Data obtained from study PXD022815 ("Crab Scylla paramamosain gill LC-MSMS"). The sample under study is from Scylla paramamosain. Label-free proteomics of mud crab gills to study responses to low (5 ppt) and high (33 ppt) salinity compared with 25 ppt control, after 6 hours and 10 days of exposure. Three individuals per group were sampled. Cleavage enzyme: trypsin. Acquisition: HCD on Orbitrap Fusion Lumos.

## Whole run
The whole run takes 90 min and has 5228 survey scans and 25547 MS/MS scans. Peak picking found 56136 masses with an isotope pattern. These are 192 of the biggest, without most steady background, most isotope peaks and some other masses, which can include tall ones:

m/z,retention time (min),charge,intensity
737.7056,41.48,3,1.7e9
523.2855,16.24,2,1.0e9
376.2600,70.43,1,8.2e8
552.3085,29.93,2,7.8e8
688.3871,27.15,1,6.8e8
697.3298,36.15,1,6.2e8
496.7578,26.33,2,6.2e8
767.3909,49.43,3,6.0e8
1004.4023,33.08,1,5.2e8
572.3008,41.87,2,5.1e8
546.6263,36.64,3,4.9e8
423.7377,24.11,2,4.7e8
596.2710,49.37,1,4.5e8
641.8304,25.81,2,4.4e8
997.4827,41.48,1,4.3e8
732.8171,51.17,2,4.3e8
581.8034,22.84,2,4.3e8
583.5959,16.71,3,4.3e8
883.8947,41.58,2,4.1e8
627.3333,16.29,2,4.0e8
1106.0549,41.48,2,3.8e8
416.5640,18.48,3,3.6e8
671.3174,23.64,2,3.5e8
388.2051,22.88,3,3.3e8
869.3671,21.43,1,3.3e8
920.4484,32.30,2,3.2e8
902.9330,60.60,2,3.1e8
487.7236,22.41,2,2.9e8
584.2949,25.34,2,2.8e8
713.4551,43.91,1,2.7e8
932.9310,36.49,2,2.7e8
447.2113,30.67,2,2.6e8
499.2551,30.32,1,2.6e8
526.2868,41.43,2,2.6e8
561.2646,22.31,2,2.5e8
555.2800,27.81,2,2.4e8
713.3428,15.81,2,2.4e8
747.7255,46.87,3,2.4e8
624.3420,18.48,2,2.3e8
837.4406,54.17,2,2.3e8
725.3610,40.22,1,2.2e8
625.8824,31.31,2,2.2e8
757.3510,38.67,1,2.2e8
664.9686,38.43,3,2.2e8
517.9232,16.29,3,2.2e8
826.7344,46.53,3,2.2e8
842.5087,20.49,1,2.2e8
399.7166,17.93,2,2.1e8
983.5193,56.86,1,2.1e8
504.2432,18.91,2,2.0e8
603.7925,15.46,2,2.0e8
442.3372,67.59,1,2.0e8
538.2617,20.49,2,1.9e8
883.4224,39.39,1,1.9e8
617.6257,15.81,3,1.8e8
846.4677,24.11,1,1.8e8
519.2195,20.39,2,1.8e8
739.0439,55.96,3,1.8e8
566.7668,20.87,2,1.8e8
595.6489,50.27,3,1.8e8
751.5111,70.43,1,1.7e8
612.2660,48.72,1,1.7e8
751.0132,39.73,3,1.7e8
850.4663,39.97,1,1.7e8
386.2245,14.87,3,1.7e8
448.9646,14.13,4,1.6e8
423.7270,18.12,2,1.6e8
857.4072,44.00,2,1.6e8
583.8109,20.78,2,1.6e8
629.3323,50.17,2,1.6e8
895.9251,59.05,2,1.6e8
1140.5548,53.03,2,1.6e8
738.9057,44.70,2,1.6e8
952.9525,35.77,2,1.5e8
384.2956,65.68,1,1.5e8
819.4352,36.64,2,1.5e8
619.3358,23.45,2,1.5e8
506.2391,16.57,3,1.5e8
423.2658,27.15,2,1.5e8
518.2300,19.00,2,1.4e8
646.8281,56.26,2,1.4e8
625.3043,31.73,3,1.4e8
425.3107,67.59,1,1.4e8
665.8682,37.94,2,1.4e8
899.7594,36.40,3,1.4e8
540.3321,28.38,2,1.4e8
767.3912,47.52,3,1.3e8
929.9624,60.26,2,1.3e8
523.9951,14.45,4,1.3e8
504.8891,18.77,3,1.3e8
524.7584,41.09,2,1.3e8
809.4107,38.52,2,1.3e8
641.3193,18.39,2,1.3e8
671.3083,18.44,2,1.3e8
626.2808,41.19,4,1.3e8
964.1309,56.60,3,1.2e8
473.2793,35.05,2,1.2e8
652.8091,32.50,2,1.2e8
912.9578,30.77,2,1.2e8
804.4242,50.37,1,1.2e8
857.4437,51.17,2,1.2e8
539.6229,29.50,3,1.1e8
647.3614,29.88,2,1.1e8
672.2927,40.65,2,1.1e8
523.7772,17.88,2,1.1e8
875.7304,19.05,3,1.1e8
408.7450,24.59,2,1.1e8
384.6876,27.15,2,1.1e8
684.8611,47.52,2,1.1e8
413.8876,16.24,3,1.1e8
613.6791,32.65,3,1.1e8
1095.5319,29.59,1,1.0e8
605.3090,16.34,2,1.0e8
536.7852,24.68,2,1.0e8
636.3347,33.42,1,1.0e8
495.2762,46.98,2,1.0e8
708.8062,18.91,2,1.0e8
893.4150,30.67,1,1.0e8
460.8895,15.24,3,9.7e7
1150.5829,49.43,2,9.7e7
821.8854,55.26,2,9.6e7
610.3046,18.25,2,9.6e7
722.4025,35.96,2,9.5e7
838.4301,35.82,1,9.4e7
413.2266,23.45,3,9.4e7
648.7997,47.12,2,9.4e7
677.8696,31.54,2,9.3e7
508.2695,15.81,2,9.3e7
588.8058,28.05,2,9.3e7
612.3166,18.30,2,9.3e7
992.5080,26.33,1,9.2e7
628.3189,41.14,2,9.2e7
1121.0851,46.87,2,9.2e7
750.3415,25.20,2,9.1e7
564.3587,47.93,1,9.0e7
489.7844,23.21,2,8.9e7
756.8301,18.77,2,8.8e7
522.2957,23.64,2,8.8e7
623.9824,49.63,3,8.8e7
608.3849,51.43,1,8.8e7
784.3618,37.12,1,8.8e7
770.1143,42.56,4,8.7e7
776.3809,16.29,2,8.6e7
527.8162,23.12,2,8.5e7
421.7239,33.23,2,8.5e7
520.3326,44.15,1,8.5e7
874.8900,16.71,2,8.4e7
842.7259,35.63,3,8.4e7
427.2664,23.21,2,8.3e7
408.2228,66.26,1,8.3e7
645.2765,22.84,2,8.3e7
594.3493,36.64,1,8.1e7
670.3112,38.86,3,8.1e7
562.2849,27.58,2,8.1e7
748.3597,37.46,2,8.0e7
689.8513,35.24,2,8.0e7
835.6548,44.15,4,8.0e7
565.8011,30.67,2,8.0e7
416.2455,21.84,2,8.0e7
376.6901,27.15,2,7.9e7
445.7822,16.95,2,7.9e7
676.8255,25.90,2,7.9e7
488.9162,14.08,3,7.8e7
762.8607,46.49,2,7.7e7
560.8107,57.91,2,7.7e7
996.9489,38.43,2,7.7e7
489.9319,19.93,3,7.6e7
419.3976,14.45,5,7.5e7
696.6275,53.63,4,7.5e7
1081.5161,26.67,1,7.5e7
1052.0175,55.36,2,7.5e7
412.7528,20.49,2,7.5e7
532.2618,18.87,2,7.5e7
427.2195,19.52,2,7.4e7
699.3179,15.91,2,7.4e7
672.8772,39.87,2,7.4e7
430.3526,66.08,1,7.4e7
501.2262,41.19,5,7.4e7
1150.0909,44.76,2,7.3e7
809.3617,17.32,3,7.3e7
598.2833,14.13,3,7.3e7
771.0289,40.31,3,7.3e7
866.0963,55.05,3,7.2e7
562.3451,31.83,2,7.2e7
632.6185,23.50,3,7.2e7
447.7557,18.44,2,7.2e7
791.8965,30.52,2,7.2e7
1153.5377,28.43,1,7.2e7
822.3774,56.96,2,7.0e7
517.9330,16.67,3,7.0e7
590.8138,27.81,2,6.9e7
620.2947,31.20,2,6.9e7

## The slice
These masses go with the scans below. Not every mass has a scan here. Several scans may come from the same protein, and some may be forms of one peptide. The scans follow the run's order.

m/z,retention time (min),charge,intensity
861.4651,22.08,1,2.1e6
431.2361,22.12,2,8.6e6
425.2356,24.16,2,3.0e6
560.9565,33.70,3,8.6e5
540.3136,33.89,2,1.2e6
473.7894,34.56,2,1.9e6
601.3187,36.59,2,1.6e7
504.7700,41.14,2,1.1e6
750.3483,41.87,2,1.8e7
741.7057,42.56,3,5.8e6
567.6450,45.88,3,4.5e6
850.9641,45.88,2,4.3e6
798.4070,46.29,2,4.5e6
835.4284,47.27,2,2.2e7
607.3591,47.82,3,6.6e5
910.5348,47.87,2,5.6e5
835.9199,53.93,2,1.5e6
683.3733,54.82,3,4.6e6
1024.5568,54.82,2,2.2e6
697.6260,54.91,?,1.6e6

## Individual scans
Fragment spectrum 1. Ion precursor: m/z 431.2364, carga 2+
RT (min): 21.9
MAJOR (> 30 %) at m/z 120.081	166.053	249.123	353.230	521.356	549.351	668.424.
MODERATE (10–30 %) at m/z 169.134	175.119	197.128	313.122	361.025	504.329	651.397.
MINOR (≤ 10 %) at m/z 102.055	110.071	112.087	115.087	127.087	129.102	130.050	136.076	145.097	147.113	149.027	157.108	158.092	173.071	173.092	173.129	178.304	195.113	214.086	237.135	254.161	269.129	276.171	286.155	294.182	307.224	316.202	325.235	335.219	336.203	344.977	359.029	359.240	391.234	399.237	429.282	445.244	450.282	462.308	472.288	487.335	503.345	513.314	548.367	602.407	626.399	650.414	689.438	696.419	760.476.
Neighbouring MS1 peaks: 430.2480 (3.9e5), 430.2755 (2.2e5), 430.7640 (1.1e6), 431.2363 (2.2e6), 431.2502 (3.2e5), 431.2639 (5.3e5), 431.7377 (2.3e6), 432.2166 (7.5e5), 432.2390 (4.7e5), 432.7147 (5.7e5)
Best hit: RPVPVFM[Oxidation], 98%
Source protein: Transferrin-like domain-containing protein (O3P69_000894, A0AAW0UVA1)
Peak labels: y1-CH4SO (102.06) | R-NH3 immonium (112.09) | F immonium (120.08) | y1 (166.05) | b2-NH3 (237.14) | y2-CH4SO (249.12) | b2 (254.16) | int. PVP (294.18) | y2 (313.12) | a3 (325.24) | b3-H2O (335.22) | b3-NH3 (336.20) | b3 (353.23) | prec-CH4SO^2 (399.24) | y4-CH4SO (445.24) | b4 (450.28) | a5 (521.36) | b5 (549.35) | a6 (668.42) | b6 (696.42)

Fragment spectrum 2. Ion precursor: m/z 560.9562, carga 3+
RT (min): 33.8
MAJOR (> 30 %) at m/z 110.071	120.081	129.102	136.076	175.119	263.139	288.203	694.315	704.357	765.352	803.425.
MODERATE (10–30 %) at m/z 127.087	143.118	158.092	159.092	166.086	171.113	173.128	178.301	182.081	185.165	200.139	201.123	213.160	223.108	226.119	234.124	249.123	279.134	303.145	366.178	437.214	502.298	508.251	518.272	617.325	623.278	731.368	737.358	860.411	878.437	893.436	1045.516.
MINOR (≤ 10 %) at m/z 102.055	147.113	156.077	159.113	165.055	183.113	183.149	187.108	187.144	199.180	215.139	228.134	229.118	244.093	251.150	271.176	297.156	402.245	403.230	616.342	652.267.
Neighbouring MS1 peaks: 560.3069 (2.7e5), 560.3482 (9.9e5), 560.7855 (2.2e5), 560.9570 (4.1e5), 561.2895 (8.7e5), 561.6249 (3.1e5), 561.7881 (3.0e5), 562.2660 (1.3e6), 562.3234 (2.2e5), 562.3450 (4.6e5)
Best hit: LDHAADAAIVSDVDLR, 99%
Source protein: Transferrin-like domain-containing protein (O3P69_000894, A0AAW0UVA1)
Peak labels: H immonium (110.07) | y1-NH3 (158.09) | int. VS-CO (159.11) | y1 (175.12) | int. IV-CO (185.17) | int. VS (187.11) | a2 (201.12) | int. IV (213.16) | b2 (229.12) | y2-NH3 (271.18) | y2 (288.20) | b3 (366.18) | y3 (403.23) | b4 (437.21) | y4 (502.30) | b5 (508.25) | y5 (617.33) | b6 (623.28) | b7 (694.32) | y6 (704.36) | a8 (737.36) | b8 (765.35) | y7 (803.43) | b9 (878.44)

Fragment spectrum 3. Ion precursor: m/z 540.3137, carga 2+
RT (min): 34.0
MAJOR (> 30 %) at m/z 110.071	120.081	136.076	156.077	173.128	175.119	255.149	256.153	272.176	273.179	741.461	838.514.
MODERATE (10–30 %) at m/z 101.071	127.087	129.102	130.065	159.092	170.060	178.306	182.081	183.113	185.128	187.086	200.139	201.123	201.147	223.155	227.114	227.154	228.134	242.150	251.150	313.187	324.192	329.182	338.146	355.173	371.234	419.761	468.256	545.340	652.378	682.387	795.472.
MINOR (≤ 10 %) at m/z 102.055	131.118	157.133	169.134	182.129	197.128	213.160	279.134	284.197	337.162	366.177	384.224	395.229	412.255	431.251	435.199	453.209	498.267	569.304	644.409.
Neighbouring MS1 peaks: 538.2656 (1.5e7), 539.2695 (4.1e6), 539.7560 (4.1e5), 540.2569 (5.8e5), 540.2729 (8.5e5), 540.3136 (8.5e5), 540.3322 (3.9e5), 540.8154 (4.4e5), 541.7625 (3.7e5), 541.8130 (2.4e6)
Best hit: SIQVLAIQAH, 99%
Source protein: Transferrin-like domain-containing protein (O3P69_000894, A0AAW0UVA1)
Peak labels: Q immonium (101.07) | H immonium (110.07) | y1 (156.08) | a2 (173.13) | b2-H2O (183.11) | b2 (201.12) | y2 (227.11) | int. VLA (284.20) | int. AIQ (313.19) | b3 (329.18) | y3-H2O (337.16) | y3-NH3 (338.15) | y3 (355.17) | int. AIQA (384.22) | int. QVLA (412.26) | y4 (468.26) | y6 (652.38)

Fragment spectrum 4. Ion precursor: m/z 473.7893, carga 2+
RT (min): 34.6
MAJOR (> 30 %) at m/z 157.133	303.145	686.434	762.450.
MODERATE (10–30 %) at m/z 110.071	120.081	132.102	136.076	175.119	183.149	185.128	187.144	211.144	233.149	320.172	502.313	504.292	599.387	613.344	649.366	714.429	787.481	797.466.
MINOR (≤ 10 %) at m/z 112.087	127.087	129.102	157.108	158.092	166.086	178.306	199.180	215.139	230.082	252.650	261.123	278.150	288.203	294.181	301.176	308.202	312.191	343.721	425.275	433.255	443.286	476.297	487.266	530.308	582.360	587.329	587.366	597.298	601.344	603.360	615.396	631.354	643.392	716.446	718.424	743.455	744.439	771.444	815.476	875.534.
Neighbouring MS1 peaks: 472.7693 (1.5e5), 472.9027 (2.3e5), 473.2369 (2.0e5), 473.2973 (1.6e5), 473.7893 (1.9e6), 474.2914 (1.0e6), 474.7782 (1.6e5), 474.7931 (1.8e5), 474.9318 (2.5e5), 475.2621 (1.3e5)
Best hit: ALYRPITL, 99%
Source protein: Transferrin-like domain-containing protein (O3P69_000894, A0AAW0UVA1)
Peak labels: R-NH3 immonium (112.09) | y1 (132.10) | Y immonium (136.08) | a2 (157.13) | int. PI-CO (183.15) | b2 (185.13) | int. PI (211.14) | y2-H2O (215.14) | y2 (233.15) | b4^2 (252.65) | int. PIT-H2O (294.18) | b5^2 (301.18) | int. PIT (312.19) | int. YR (320.17) | y4-H2O (425.28) | int. LYR (433.26) | y4 (443.29) | a4 (476.30) | b4-NH3 (487.27) | b4 (504.29) | int. LYRP (530.31) | y5-NH3 (582.36) | y5 (599.39) | b5 (601.34) | a6 (686.43) | b6 (714.43) | y6-H2O (744.44) | y6 (762.45) | a7 (787.48) | b7-H2O (797.47) | b7 (815.48) | y7 (875.53)

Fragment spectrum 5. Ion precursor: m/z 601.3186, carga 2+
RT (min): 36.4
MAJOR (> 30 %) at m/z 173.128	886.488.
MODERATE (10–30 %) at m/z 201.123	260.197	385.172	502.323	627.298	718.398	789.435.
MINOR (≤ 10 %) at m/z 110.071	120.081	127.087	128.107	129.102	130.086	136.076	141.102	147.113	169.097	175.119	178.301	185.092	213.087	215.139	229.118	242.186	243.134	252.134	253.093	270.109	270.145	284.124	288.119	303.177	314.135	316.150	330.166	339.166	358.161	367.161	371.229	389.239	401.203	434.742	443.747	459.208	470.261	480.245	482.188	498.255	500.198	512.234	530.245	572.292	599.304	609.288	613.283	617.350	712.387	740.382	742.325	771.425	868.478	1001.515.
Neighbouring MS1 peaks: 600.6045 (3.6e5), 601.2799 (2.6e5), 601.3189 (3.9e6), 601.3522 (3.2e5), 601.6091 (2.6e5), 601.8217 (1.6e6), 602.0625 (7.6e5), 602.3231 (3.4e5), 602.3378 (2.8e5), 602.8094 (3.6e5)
Best hit: SLDPATDLELK, 99%
Source protein: Transferrin-like domain-containing protein (O3P69_000894, A0AAW0UVA1)
Peak labels: y1-H2O (129.10) | y1-NH3 (130.09) | int. PA-CO (141.10) | y1 (147.11) | int. PA (169.10) | a2 (173.13) | int. DP-CO (185.09) | b2 (201.12) | int. DP (213.09) | int. LE-CO (215.14) | int. LD (229.12) | y2-H2O (242.19) | int. LE (243.13) | int. PAT-H2O (252.13) | y2 (260.20) | int. ATD-H2O (270.11) | int. PAT (270.15) | int. DPA (284.12) | int. ATD (288.12) | b3 (316.15) | int. TDL (330.17) | int. DLE (358.16) | y3-H2O (371.23) | int. DPAT (385.17) | y3 (389.24) | int. ATDL (401.20) | y8-H2O^2 (434.74) | y8^2 (443.75) | int. TDLE (459.21) | int. PATDL (498.26) | y4 (502.32) | y5 (617.35) | int. PATDLE (627.30) | y6 (718.40) | y7-H2O (771.43) | y7 (789.44) | y8-H2O (868.48) | y8 (886.49) | y9 (1001.52)

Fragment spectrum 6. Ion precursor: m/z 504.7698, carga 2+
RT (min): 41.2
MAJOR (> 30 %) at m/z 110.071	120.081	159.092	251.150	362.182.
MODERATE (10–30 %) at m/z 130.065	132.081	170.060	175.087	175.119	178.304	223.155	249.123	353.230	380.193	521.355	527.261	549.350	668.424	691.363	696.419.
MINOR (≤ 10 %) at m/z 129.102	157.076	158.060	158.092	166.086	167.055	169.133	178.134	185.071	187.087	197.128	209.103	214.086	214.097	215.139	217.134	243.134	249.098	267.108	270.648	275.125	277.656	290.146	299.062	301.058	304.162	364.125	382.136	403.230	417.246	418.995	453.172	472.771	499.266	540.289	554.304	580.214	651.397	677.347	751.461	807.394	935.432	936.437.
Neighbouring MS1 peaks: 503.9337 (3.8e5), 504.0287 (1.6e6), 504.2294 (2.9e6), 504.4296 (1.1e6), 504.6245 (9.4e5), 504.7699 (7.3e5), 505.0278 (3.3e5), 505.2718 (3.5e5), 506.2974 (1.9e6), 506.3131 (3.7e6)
Relative to scan 1, the neutral mass is about 147.07 Da heavier. Shared peaks include that scan's b3, b5 and b6.
Best hit: RPVPVFM[Oxidation]F, 50%
Source protein: Transferrin-like domain-containing protein (O3P69_000894, A0AAW0UVA1), if the peptide is right
Peak labels: F immonium (120.08) | y1 (166.09) | b4-NH3^2 (217.13) | y2-CH4SO (249.12) | b3 (353.23) | prec-CH4SO^2 (472.77) | a5 (521.36) | b5 (549.35) | a6 (668.42) | b6 (696.42)

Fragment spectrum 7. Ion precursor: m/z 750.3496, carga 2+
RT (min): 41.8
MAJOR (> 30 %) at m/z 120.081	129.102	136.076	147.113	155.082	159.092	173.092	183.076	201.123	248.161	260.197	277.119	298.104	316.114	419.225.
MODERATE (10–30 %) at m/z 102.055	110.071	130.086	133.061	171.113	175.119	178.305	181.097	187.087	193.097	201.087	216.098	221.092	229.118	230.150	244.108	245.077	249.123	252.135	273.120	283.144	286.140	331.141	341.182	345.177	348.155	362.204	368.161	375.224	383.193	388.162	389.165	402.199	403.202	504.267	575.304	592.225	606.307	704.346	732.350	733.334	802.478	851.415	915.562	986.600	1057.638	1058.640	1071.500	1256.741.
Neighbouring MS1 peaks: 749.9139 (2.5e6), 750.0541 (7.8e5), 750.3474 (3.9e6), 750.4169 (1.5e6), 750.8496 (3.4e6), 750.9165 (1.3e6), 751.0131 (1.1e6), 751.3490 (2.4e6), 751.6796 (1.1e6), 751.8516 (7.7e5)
Best hit: EADIGYFEAEDLK, 99%
Source protein: Transferrin-like domain-containing protein (O3P69_000894, A0AAW0UVA1)
Peak labels: a1 (102.06) | F immonium (120.08) | y1-H2O (129.10) | y1-NH3 (130.09) | Y immonium (136.08) | y1 (147.11) | a2 (173.09) | b2-H2O (183.08) | b2 (201.09) | y2 (260.20) | int. DIG (286.14) | b3-H2O (298.10) | b3 (316.11) | int. FEA (348.16) | int. GYF (368.16) | y3 (375.22) | y4 (504.27) | y5 (575.30) | y6 (704.35) | y7 (851.42) | y9 (1071.50)
Looks chimeric with: DQPTAAITVQIVSR (2+, m/z 749.91): y1 (175.12) | y7 (802.48) | y8 (915.56) | y9 (986.60) | y10 (1057.64)

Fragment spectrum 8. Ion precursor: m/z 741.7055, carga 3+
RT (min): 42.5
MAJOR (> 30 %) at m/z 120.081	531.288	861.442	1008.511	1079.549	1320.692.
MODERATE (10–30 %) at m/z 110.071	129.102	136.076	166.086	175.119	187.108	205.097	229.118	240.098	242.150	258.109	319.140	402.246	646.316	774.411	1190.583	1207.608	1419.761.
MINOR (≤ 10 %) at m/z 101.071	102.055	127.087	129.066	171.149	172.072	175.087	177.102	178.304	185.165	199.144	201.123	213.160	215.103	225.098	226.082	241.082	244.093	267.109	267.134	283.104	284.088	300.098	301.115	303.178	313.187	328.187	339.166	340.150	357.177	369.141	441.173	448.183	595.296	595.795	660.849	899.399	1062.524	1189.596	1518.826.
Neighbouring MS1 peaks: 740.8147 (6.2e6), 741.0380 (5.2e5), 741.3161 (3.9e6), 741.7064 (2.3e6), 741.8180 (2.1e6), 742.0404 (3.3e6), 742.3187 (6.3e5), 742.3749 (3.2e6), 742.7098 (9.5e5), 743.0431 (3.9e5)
Best hit: FGNEQEVVLQAFSKDEVQR, 99%
Source protein: Transferrin-like domain-containing protein (O3P69_000894, A0AAW0UVA1)
Peak labels: Q immonium (101.07) | E immonium (102.06) | F immonium (120.08) | int. VV-CO (171.15) | int. GN (172.07) | y1 (175.12) | a2 (177.10) | int. VL-CO (185.17) | int. VV (199.14) | int. EV-CO (201.12) | b2 (205.10) | int. VL (213.16) | int. NE-H2O (226.08) | int. EV (229.12) | int. EQ-H2O (240.10) | int. LQ (242.15) | int. NE (244.09) | int. EQ (258.11) | int. GNE-H2O (283.10) | int. GNE (301.12) | y2 (303.18) | int. LQA (313.19) | b3 (319.14) | int. EVV (328.19) | int. QEV-H2O (339.17) | int. QEV (357.18) | y3 (402.25) | b4 (448.18) | y4 (531.29) | y10-H2O^2 (595.30) | y10-NH3^2 (595.80) | y5 (646.32) | y11^2 (660.85) | y6 (774.41) | y7 (861.44) | y8 (1008.51) | y9-NH3 (1062.52) | y9 (1079.55) | y10-H2O (1189.60) | y10-NH3 (1190.58) | y10 (1207.61) | y11 (1320.69) | y12 (1419.76) | y13 (1518.83)

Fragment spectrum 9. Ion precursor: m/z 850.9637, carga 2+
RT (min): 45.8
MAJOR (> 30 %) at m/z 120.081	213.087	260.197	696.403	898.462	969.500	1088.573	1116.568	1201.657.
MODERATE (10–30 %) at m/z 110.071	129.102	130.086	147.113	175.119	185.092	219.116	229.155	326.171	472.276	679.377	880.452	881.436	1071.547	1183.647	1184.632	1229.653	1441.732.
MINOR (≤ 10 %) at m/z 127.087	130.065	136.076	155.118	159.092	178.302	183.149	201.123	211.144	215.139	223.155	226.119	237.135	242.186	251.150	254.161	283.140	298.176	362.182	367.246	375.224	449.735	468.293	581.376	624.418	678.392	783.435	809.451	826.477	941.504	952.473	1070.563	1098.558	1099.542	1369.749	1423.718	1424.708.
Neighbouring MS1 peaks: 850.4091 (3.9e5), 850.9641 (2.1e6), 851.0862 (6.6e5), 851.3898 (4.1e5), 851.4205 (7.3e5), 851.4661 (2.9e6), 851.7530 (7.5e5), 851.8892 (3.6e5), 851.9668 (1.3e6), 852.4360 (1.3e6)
Best hit: RPITLDSDAFLPDIK, 99%
Source protein: Transferrin-like domain-containing protein (O3P69_000894, A0AAW0UVA1)
Peak labels: F immonium (120.08) | y1-H2O (129.10) | y1-NH3 (130.09) | y1 (147.11) | int. PI-CO (183.15) | int. PD-CO (185.09) | int. PI (211.14) | int. PD (213.09) | int. IT (215.14) | b2-NH3 (237.14) | y2-H2O (242.19) | b2 (254.16) | y2 (260.20) | int. LPD (326.17) | b3 (367.25) | y3 (375.22) | b8^2 (449.74) | b4 (468.29) | y4 (472.28) | b5 (581.38) | b6-H2O (678.39) | b6-NH3 (679.38) | b6 (696.40) | b7 (783.44) | b8-H2O (880.45) | b8-NH3 (881.44) | b8 (898.46) | a9 (941.50) | b9-NH3 (952.47) | b9 (969.50) | a10 (1088.57) | b10-H2O (1098.56) | b10-NH3 (1099.54) | b10 (1116.57) | a11 (1201.66) | b11 (1229.65) | b13-H2O (1423.72) | b13-NH3 (1424.71) | b13 (1441.73)

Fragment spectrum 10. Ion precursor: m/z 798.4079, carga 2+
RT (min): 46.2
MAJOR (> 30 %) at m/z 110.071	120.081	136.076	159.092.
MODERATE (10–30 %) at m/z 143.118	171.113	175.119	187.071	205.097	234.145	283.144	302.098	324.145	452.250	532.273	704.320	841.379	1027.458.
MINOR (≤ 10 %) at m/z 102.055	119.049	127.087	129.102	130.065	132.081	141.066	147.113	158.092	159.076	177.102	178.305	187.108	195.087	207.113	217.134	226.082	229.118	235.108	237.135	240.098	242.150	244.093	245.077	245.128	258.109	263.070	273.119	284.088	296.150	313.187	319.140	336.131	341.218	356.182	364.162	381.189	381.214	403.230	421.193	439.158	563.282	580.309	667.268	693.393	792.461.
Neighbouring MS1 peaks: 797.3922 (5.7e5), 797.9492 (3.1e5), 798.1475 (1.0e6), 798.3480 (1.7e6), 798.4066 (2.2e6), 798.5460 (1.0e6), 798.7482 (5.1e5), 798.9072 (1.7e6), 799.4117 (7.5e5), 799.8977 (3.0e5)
Compared with scan 8, this peptide measures about 627.29 Da lighter. The peaks in common include that scan's b2 and b3. Shifted by that mass: that scan's y6 to 147.11 (y1 here), y7 to 234.15 (y2 here), y8 to 381.21 (y3 here), y9 to 452.25 (y4 here), y10 to 580.31 (y5 here).
Best hit: FGNEQEVVLQAFSK, 98%
Source protein: Transferrin-like domain-containing protein (O3P69_000894, A0AAW0UVA1)
Peak labels: E immonium (102.06) | F immonium (120.08) | y1-H2O (129.10) | y1 (147.11) | a2 (177.10) | b2 (205.10) | y2 (234.15) | int. LQA (313.19) | b3 (319.14) | int. VLQ (341.22) | y3 (381.21) | y4 (452.25) | y5-NH3 (563.28) | y5 (580.31) | y6 (693.39) | y7 (792.46)

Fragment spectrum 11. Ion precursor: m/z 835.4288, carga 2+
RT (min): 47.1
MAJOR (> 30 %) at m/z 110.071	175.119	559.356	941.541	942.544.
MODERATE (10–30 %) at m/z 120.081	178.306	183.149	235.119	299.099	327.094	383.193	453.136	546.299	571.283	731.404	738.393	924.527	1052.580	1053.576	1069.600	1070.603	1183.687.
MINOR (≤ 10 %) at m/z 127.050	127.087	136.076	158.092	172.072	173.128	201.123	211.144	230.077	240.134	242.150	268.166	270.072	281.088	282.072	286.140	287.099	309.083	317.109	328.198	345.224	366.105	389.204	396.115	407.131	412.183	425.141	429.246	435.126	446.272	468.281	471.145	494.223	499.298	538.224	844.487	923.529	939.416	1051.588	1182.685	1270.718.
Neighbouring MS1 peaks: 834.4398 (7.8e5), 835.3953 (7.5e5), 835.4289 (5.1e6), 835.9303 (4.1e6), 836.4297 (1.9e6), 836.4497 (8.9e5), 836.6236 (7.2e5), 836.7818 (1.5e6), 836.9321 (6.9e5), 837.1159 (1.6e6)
Best hit: GNDGGSIQPLGDLTGLR, 99%
Source protein: Transferrin-like domain-containing protein (O3P69_000894, A0AAW0UVA1)
Peak labels: y1-NH3 (158.09) | b2 (172.07) | y1 (175.12) | int. DGG (230.08) | int. PLG (268.17) | b3-NH3 (270.07) | int. LGD (286.14) | b3 (287.10) | int. DGGS (317.11) | b4-NH3 (327.09) | y3-NH3 (328.20) | y3 (345.22) | int. PLGD (383.19) | y4-NH3 (429.25) | y4 (446.27) | b6-NH3 (471.15) | y5 (559.36) | y7 (731.40) | y8 (844.49) | y9-H2O (923.53) | y9 (941.54) | y10-H2O (1051.59) | y10-NH3 (1052.58) | y10-NH3 isotope (1053.58) | y10 (1069.60) | y11 (1182.69)

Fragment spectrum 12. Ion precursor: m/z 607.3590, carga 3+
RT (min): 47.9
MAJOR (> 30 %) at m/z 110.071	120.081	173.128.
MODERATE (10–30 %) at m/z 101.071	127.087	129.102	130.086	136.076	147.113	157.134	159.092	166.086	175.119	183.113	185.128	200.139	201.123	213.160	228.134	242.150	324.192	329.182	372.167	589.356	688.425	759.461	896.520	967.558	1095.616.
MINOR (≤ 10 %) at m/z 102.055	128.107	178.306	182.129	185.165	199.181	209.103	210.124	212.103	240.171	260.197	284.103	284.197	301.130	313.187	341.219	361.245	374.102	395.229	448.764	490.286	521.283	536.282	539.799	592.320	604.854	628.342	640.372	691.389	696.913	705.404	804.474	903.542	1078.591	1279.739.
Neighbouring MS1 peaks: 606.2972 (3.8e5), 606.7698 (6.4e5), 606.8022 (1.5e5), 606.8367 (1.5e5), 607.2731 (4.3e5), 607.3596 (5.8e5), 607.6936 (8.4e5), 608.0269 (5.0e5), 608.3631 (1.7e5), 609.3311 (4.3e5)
Relative to scan 3, the neutral mass is about 740.44 Da heavier. Shared peaks include scan 3's b2 and b3. Moved by the same mass: that scan's y1 to 896.52 (y8 here), y2 to 967.56 (y9 here), y3 to 1095.62 (y10 here).
Best hit: SIQVLAIQAHAVVETLK, 99%
Source protein: Transferrin-like domain-containing protein (O3P69_000894, A0AAW0UVA1)
Peak labels: Q immonium (101.07) | E immonium (102.06) | H immonium (110.07) | y1-H2O (129.10) | y1-NH3 (130.09) | y1 (147.11) | int. LA-CO (157.13) | a2 (173.13) | b2-H2O (183.11) | int. LA (185.13) | int. VL-CO (185.17) | int. QV-CO (200.14) | b2 (201.12) | int. AH (209.10) | int. VL (213.16) | int. QV (228.13) | int. IQ (242.15) | y2 (260.20) | int. VLA (284.20) | int. AIQ (313.19) | b3 (329.18) | int. IQV (341.22) | y3 (361.25) | y8^2 (448.76) | y4 (490.29) | y10-NH3^2 (539.80) | y5 (589.36) | y11^2 (604.85) | y12^2 (640.37) | y6 (688.43) | y13^2 (696.91) | y7 (759.46) | y8 (896.52) | y9 (967.56) | y10-NH3 (1078.59) | y10 (1095.62) | y12 (1279.74)

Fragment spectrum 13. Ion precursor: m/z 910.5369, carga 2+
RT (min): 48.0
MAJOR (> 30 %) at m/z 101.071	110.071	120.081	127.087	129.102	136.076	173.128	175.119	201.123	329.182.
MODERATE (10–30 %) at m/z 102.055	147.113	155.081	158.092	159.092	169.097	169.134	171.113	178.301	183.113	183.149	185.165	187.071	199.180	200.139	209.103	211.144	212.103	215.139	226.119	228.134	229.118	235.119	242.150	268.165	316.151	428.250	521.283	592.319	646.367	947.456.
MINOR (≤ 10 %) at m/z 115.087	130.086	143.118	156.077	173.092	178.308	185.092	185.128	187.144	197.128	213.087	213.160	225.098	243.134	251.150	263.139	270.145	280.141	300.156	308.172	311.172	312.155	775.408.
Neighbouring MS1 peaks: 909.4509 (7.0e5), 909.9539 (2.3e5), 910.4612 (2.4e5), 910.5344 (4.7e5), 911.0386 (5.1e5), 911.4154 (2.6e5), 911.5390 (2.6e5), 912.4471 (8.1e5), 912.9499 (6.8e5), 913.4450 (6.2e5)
The same neutral mass as scan 12, at another charge and at about the same time. The peaks in common include scan 12's b2, b3 and y1.
Best hit: SIQVLAIQAHAVVETLK, 85%
Source protein: Transferrin-like domain-containing protein (O3P69_000894, A0AAW0UVA1)
Peak labels: Q immonium (101.07) | E immonium (102.06) | H immonium (110.07) | y1-H2O (129.10) | y1-NH3 (130.09) | y1 (147.11) | a2 (173.13) | b2-H2O (183.11) | b2 (201.12) | int. AHA (280.14) | int. HAV (308.17) | b3-H2O (311.17) | b3-NH3 (312.16) | b3 (329.18) | b4 (428.25)

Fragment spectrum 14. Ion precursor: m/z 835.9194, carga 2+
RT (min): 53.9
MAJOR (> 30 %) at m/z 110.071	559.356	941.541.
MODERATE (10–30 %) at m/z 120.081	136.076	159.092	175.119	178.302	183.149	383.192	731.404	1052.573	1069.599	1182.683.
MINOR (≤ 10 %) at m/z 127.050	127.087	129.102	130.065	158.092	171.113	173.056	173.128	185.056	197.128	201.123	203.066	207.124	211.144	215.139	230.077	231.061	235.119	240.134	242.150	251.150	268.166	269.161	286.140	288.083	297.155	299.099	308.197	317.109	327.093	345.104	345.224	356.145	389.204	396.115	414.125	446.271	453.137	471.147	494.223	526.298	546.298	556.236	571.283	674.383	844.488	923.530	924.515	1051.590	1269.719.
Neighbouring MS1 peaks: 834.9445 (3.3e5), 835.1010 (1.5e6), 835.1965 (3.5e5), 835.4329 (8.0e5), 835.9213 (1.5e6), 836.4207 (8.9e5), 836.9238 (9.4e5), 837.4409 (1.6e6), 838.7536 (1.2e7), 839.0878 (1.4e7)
Relative to scan 11, the neutral mass is about 0.98 Da heavier. Shared peaks include that scan's y3, y4, y5, y7, y8, y9, y10 and y11. Moved by the same mass: that scan's b2 to 173.06, b3 to 288.08.
Best hit: GN[Deamidated]DGGSIQPLGDLTGLR, 98%
Source protein: Transferrin-like domain-containing protein (O3P69_000894, A0AAW0UVA1)
Peak labels: y1-NH3 (158.09) | int. LG (171.11) | b2 (173.06) | int. SI-CO (173.13) | y1 (175.12) | int. PL-CO (183.15) | int. LT-H2O (197.13) | int. SI (201.12) | int. N[Deamidated]D-CO (203.07) | int. PL (211.14) | int. LT (215.14) | int. DGG (230.08) | int. N[Deamidated]D (231.06) | int. IQ (242.15) | int. PLG (268.17) | int. LGD (286.14) | b3 (288.08) | a4 (317.11) | b4-H2O (327.09) | b4 (345.10) | y3 (345.22) | int. PLGD (383.19) | y4 (446.27) | b6-H2O (471.15) | y10-H2O^2 (526.30) | y5 (559.36) | y6 (674.38) | y7 (731.40) | y8 (844.49) | y9-H2O (923.53) | y9-NH3 (924.52) | y9 (941.54) | y10-H2O (1051.59) | y10-NH3 (1052.57) | y10 (1069.60) | y11 (1182.68) | y12 (1269.72)

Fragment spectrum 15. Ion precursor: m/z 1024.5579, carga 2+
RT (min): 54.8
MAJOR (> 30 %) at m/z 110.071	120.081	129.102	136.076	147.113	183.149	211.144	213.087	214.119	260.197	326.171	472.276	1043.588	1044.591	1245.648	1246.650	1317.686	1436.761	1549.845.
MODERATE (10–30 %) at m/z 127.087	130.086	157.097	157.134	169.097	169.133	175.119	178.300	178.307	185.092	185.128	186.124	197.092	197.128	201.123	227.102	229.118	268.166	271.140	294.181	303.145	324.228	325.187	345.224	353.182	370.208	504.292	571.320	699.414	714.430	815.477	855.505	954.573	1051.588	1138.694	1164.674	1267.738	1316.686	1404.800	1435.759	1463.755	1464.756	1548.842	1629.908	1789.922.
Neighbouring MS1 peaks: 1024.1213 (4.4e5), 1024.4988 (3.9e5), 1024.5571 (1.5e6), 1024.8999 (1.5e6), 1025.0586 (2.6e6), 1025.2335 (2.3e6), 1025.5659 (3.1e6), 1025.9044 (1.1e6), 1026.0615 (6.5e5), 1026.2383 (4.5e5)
Relative to scan 9, this peptide measures about 347.19 Da heavier. Shared peaks include that scan's y1, y2 and y4. Shifted by that mass: that scan's b3 to 714.43 (b6 here), b4 to 815.48 (b7 here), b6 to 1043.59 (b9 here), b8 to 1245.65 (b11 here), b9 to 1316.69 (b12 here).
Best hit: ALYRPITLDSDAFLPDIK, 99%
Source protein: Transferrin-like domain-containing protein (O3P69_000894, A0AAW0UVA1)
Peak labels: F immonium (120.08) | y1-H2O (129.10) | y1-NH3 (130.09) | Y immonium (136.08) | y1 (147.11) | a2 (157.13) | b2 (185.13) | y2 (260.20) | int. LPD (326.17) | y4 (472.28) | b4 (504.29) | b6 (714.43) | b7 (815.48) | b9 (1043.59) | b9 isotope (1044.59) | b11 (1245.65) | b11 isotope (1246.65) | b12 (1316.69) | b12 isotope (1317.69) | a13 (1435.76) | b13 (1463.76)

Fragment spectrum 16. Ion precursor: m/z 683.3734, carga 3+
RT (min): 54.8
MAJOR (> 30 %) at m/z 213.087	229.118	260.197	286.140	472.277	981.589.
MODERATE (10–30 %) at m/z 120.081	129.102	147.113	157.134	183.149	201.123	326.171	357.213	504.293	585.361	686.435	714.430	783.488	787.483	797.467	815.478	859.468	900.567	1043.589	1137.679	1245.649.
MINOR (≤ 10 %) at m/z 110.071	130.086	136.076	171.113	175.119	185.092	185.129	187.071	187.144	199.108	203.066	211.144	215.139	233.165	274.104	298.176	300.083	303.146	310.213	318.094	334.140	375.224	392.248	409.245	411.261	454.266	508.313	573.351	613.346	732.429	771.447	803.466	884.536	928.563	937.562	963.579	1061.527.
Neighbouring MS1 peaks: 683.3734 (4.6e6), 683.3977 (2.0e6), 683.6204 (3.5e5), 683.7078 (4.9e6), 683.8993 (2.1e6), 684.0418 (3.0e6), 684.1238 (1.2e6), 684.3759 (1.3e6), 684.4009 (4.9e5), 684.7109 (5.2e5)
The same neutral mass as scan 15, in a different charge state and at about the same time. The peaks in common include that scan's b4, b6, b7, b9, b11, y1, y2 and y4.
Best hit: ALYRPITLDSDAFLPDIK, 99%
Source protein: Transferrin-like domain-containing protein (O3P69_000894, A0AAW0UVA1)
Peak labels: F immonium (120.08) | y1-H2O (129.10) | y1-NH3 (130.09) | Y immonium (136.08) | y1 (147.11) | a2 (157.13) | b2 (185.13) | y2 (260.20) | int. SDA (274.10) | int. DSD-H2O (300.08) | int. DSD (318.09) | int. LPD (326.17) | int. DAF (334.14) | y3-H2O (357.21) | y3 (375.22) | y4-H2O (454.27) | y4 (472.28) | b4 (504.29) | y5 (585.36) | b6 (714.43) | y6 (732.43) | a7 (787.48) | b7-H2O (797.47) | y7 (803.47) | b7 (815.48) | a8 (900.57) | b8 (928.56) | b9 (1043.59) | b11 (1245.65)
Looks chimeric with: VEGVPTPIVLWR (2+, m/z 683.40): y1 (175.12) | b2 (229.12) | b3 (286.14) | y4 (573.35) | y5 (686.44) | y6 (783.49) | y7 (884.54) | y8 (981.59) | y10 (1137.68)

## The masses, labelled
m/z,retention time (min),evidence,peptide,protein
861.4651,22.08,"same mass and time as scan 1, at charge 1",RPVPVFM[Oxidation],Transferrin-like domain-containing protein (A0AAW0UVA1)
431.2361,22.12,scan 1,RPVPVFM[Oxidation],Transferrin-like domain-containing protein (A0AAW0UVA1)
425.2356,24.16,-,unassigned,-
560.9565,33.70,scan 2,LDHAADAAIVSDVDLR,Transferrin-like domain-containing protein (A0AAW0UVA1)
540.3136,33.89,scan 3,SIQVLAIQAH,Transferrin-like domain-containing protein (A0AAW0UVA1)
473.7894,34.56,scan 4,ALYRPITL,Transferrin-like domain-containing protein (A0AAW0UVA1)
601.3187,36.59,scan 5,SLDPATDLELK,Transferrin-like domain-containing protein (A0AAW0UVA1)
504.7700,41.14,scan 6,RPVPVFM[Oxidation]F (uncertain),"Transferrin-like domain-containing protein (A0AAW0UVA1), if the peptide is right"
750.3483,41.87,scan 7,EADIGYFEAEDLK,Transferrin-like domain-containing protein (A0AAW0UVA1)
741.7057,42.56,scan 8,FGNEQEVVLQAFSKDEVQR,Transferrin-like domain-containing protein (A0AAW0UVA1)
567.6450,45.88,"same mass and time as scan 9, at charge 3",RPITLDSDAFLPDIK,Transferrin-like domain-containing protein (A0AAW0UVA1)
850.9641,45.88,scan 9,RPITLDSDAFLPDIK,Transferrin-like domain-containing protein (A0AAW0UVA1)
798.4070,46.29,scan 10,FGNEQEVVLQAFSK,Transferrin-like domain-containing protein (A0AAW0UVA1)
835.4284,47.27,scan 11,GNDGGSIQPLGDLTGLR,Transferrin-like domain-containing protein (A0AAW0UVA1)
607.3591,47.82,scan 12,SIQVLAIQAHAVVETLK,Transferrin-like domain-containing protein (A0AAW0UVA1)
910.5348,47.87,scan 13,SIQVLAIQAHAVVETLK,Transferrin-like domain-containing protein (A0AAW0UVA1)
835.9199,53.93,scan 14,GN[Deamidated]DGGSIQPLGDLTGLR,Transferrin-like domain-containing protein (A0AAW0UVA1)
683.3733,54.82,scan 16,ALYRPITLDSDAFLPDIK,Transferrin-like domain-containing protein (A0AAW0UVA1)
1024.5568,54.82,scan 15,ALYRPITLDSDAFLPDIK,Transferrin-like domain-containing protein (A0AAW0UVA1)
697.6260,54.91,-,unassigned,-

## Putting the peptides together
- Scans 1, 2, 3, 4, 5, 7, 8, 9, 10, 11, 12, 13, 14, 15 and 16: 12 peptides of Transferrin-like domain-containing protein (O3P69_000894, A0AAW0UVA1). These scans cover residues 118-130, 136-154, 184-201, 221-231, 262-277, 295-311, 320-326 and 339-355 of its 1377 residues. Scan 6 may belong here too.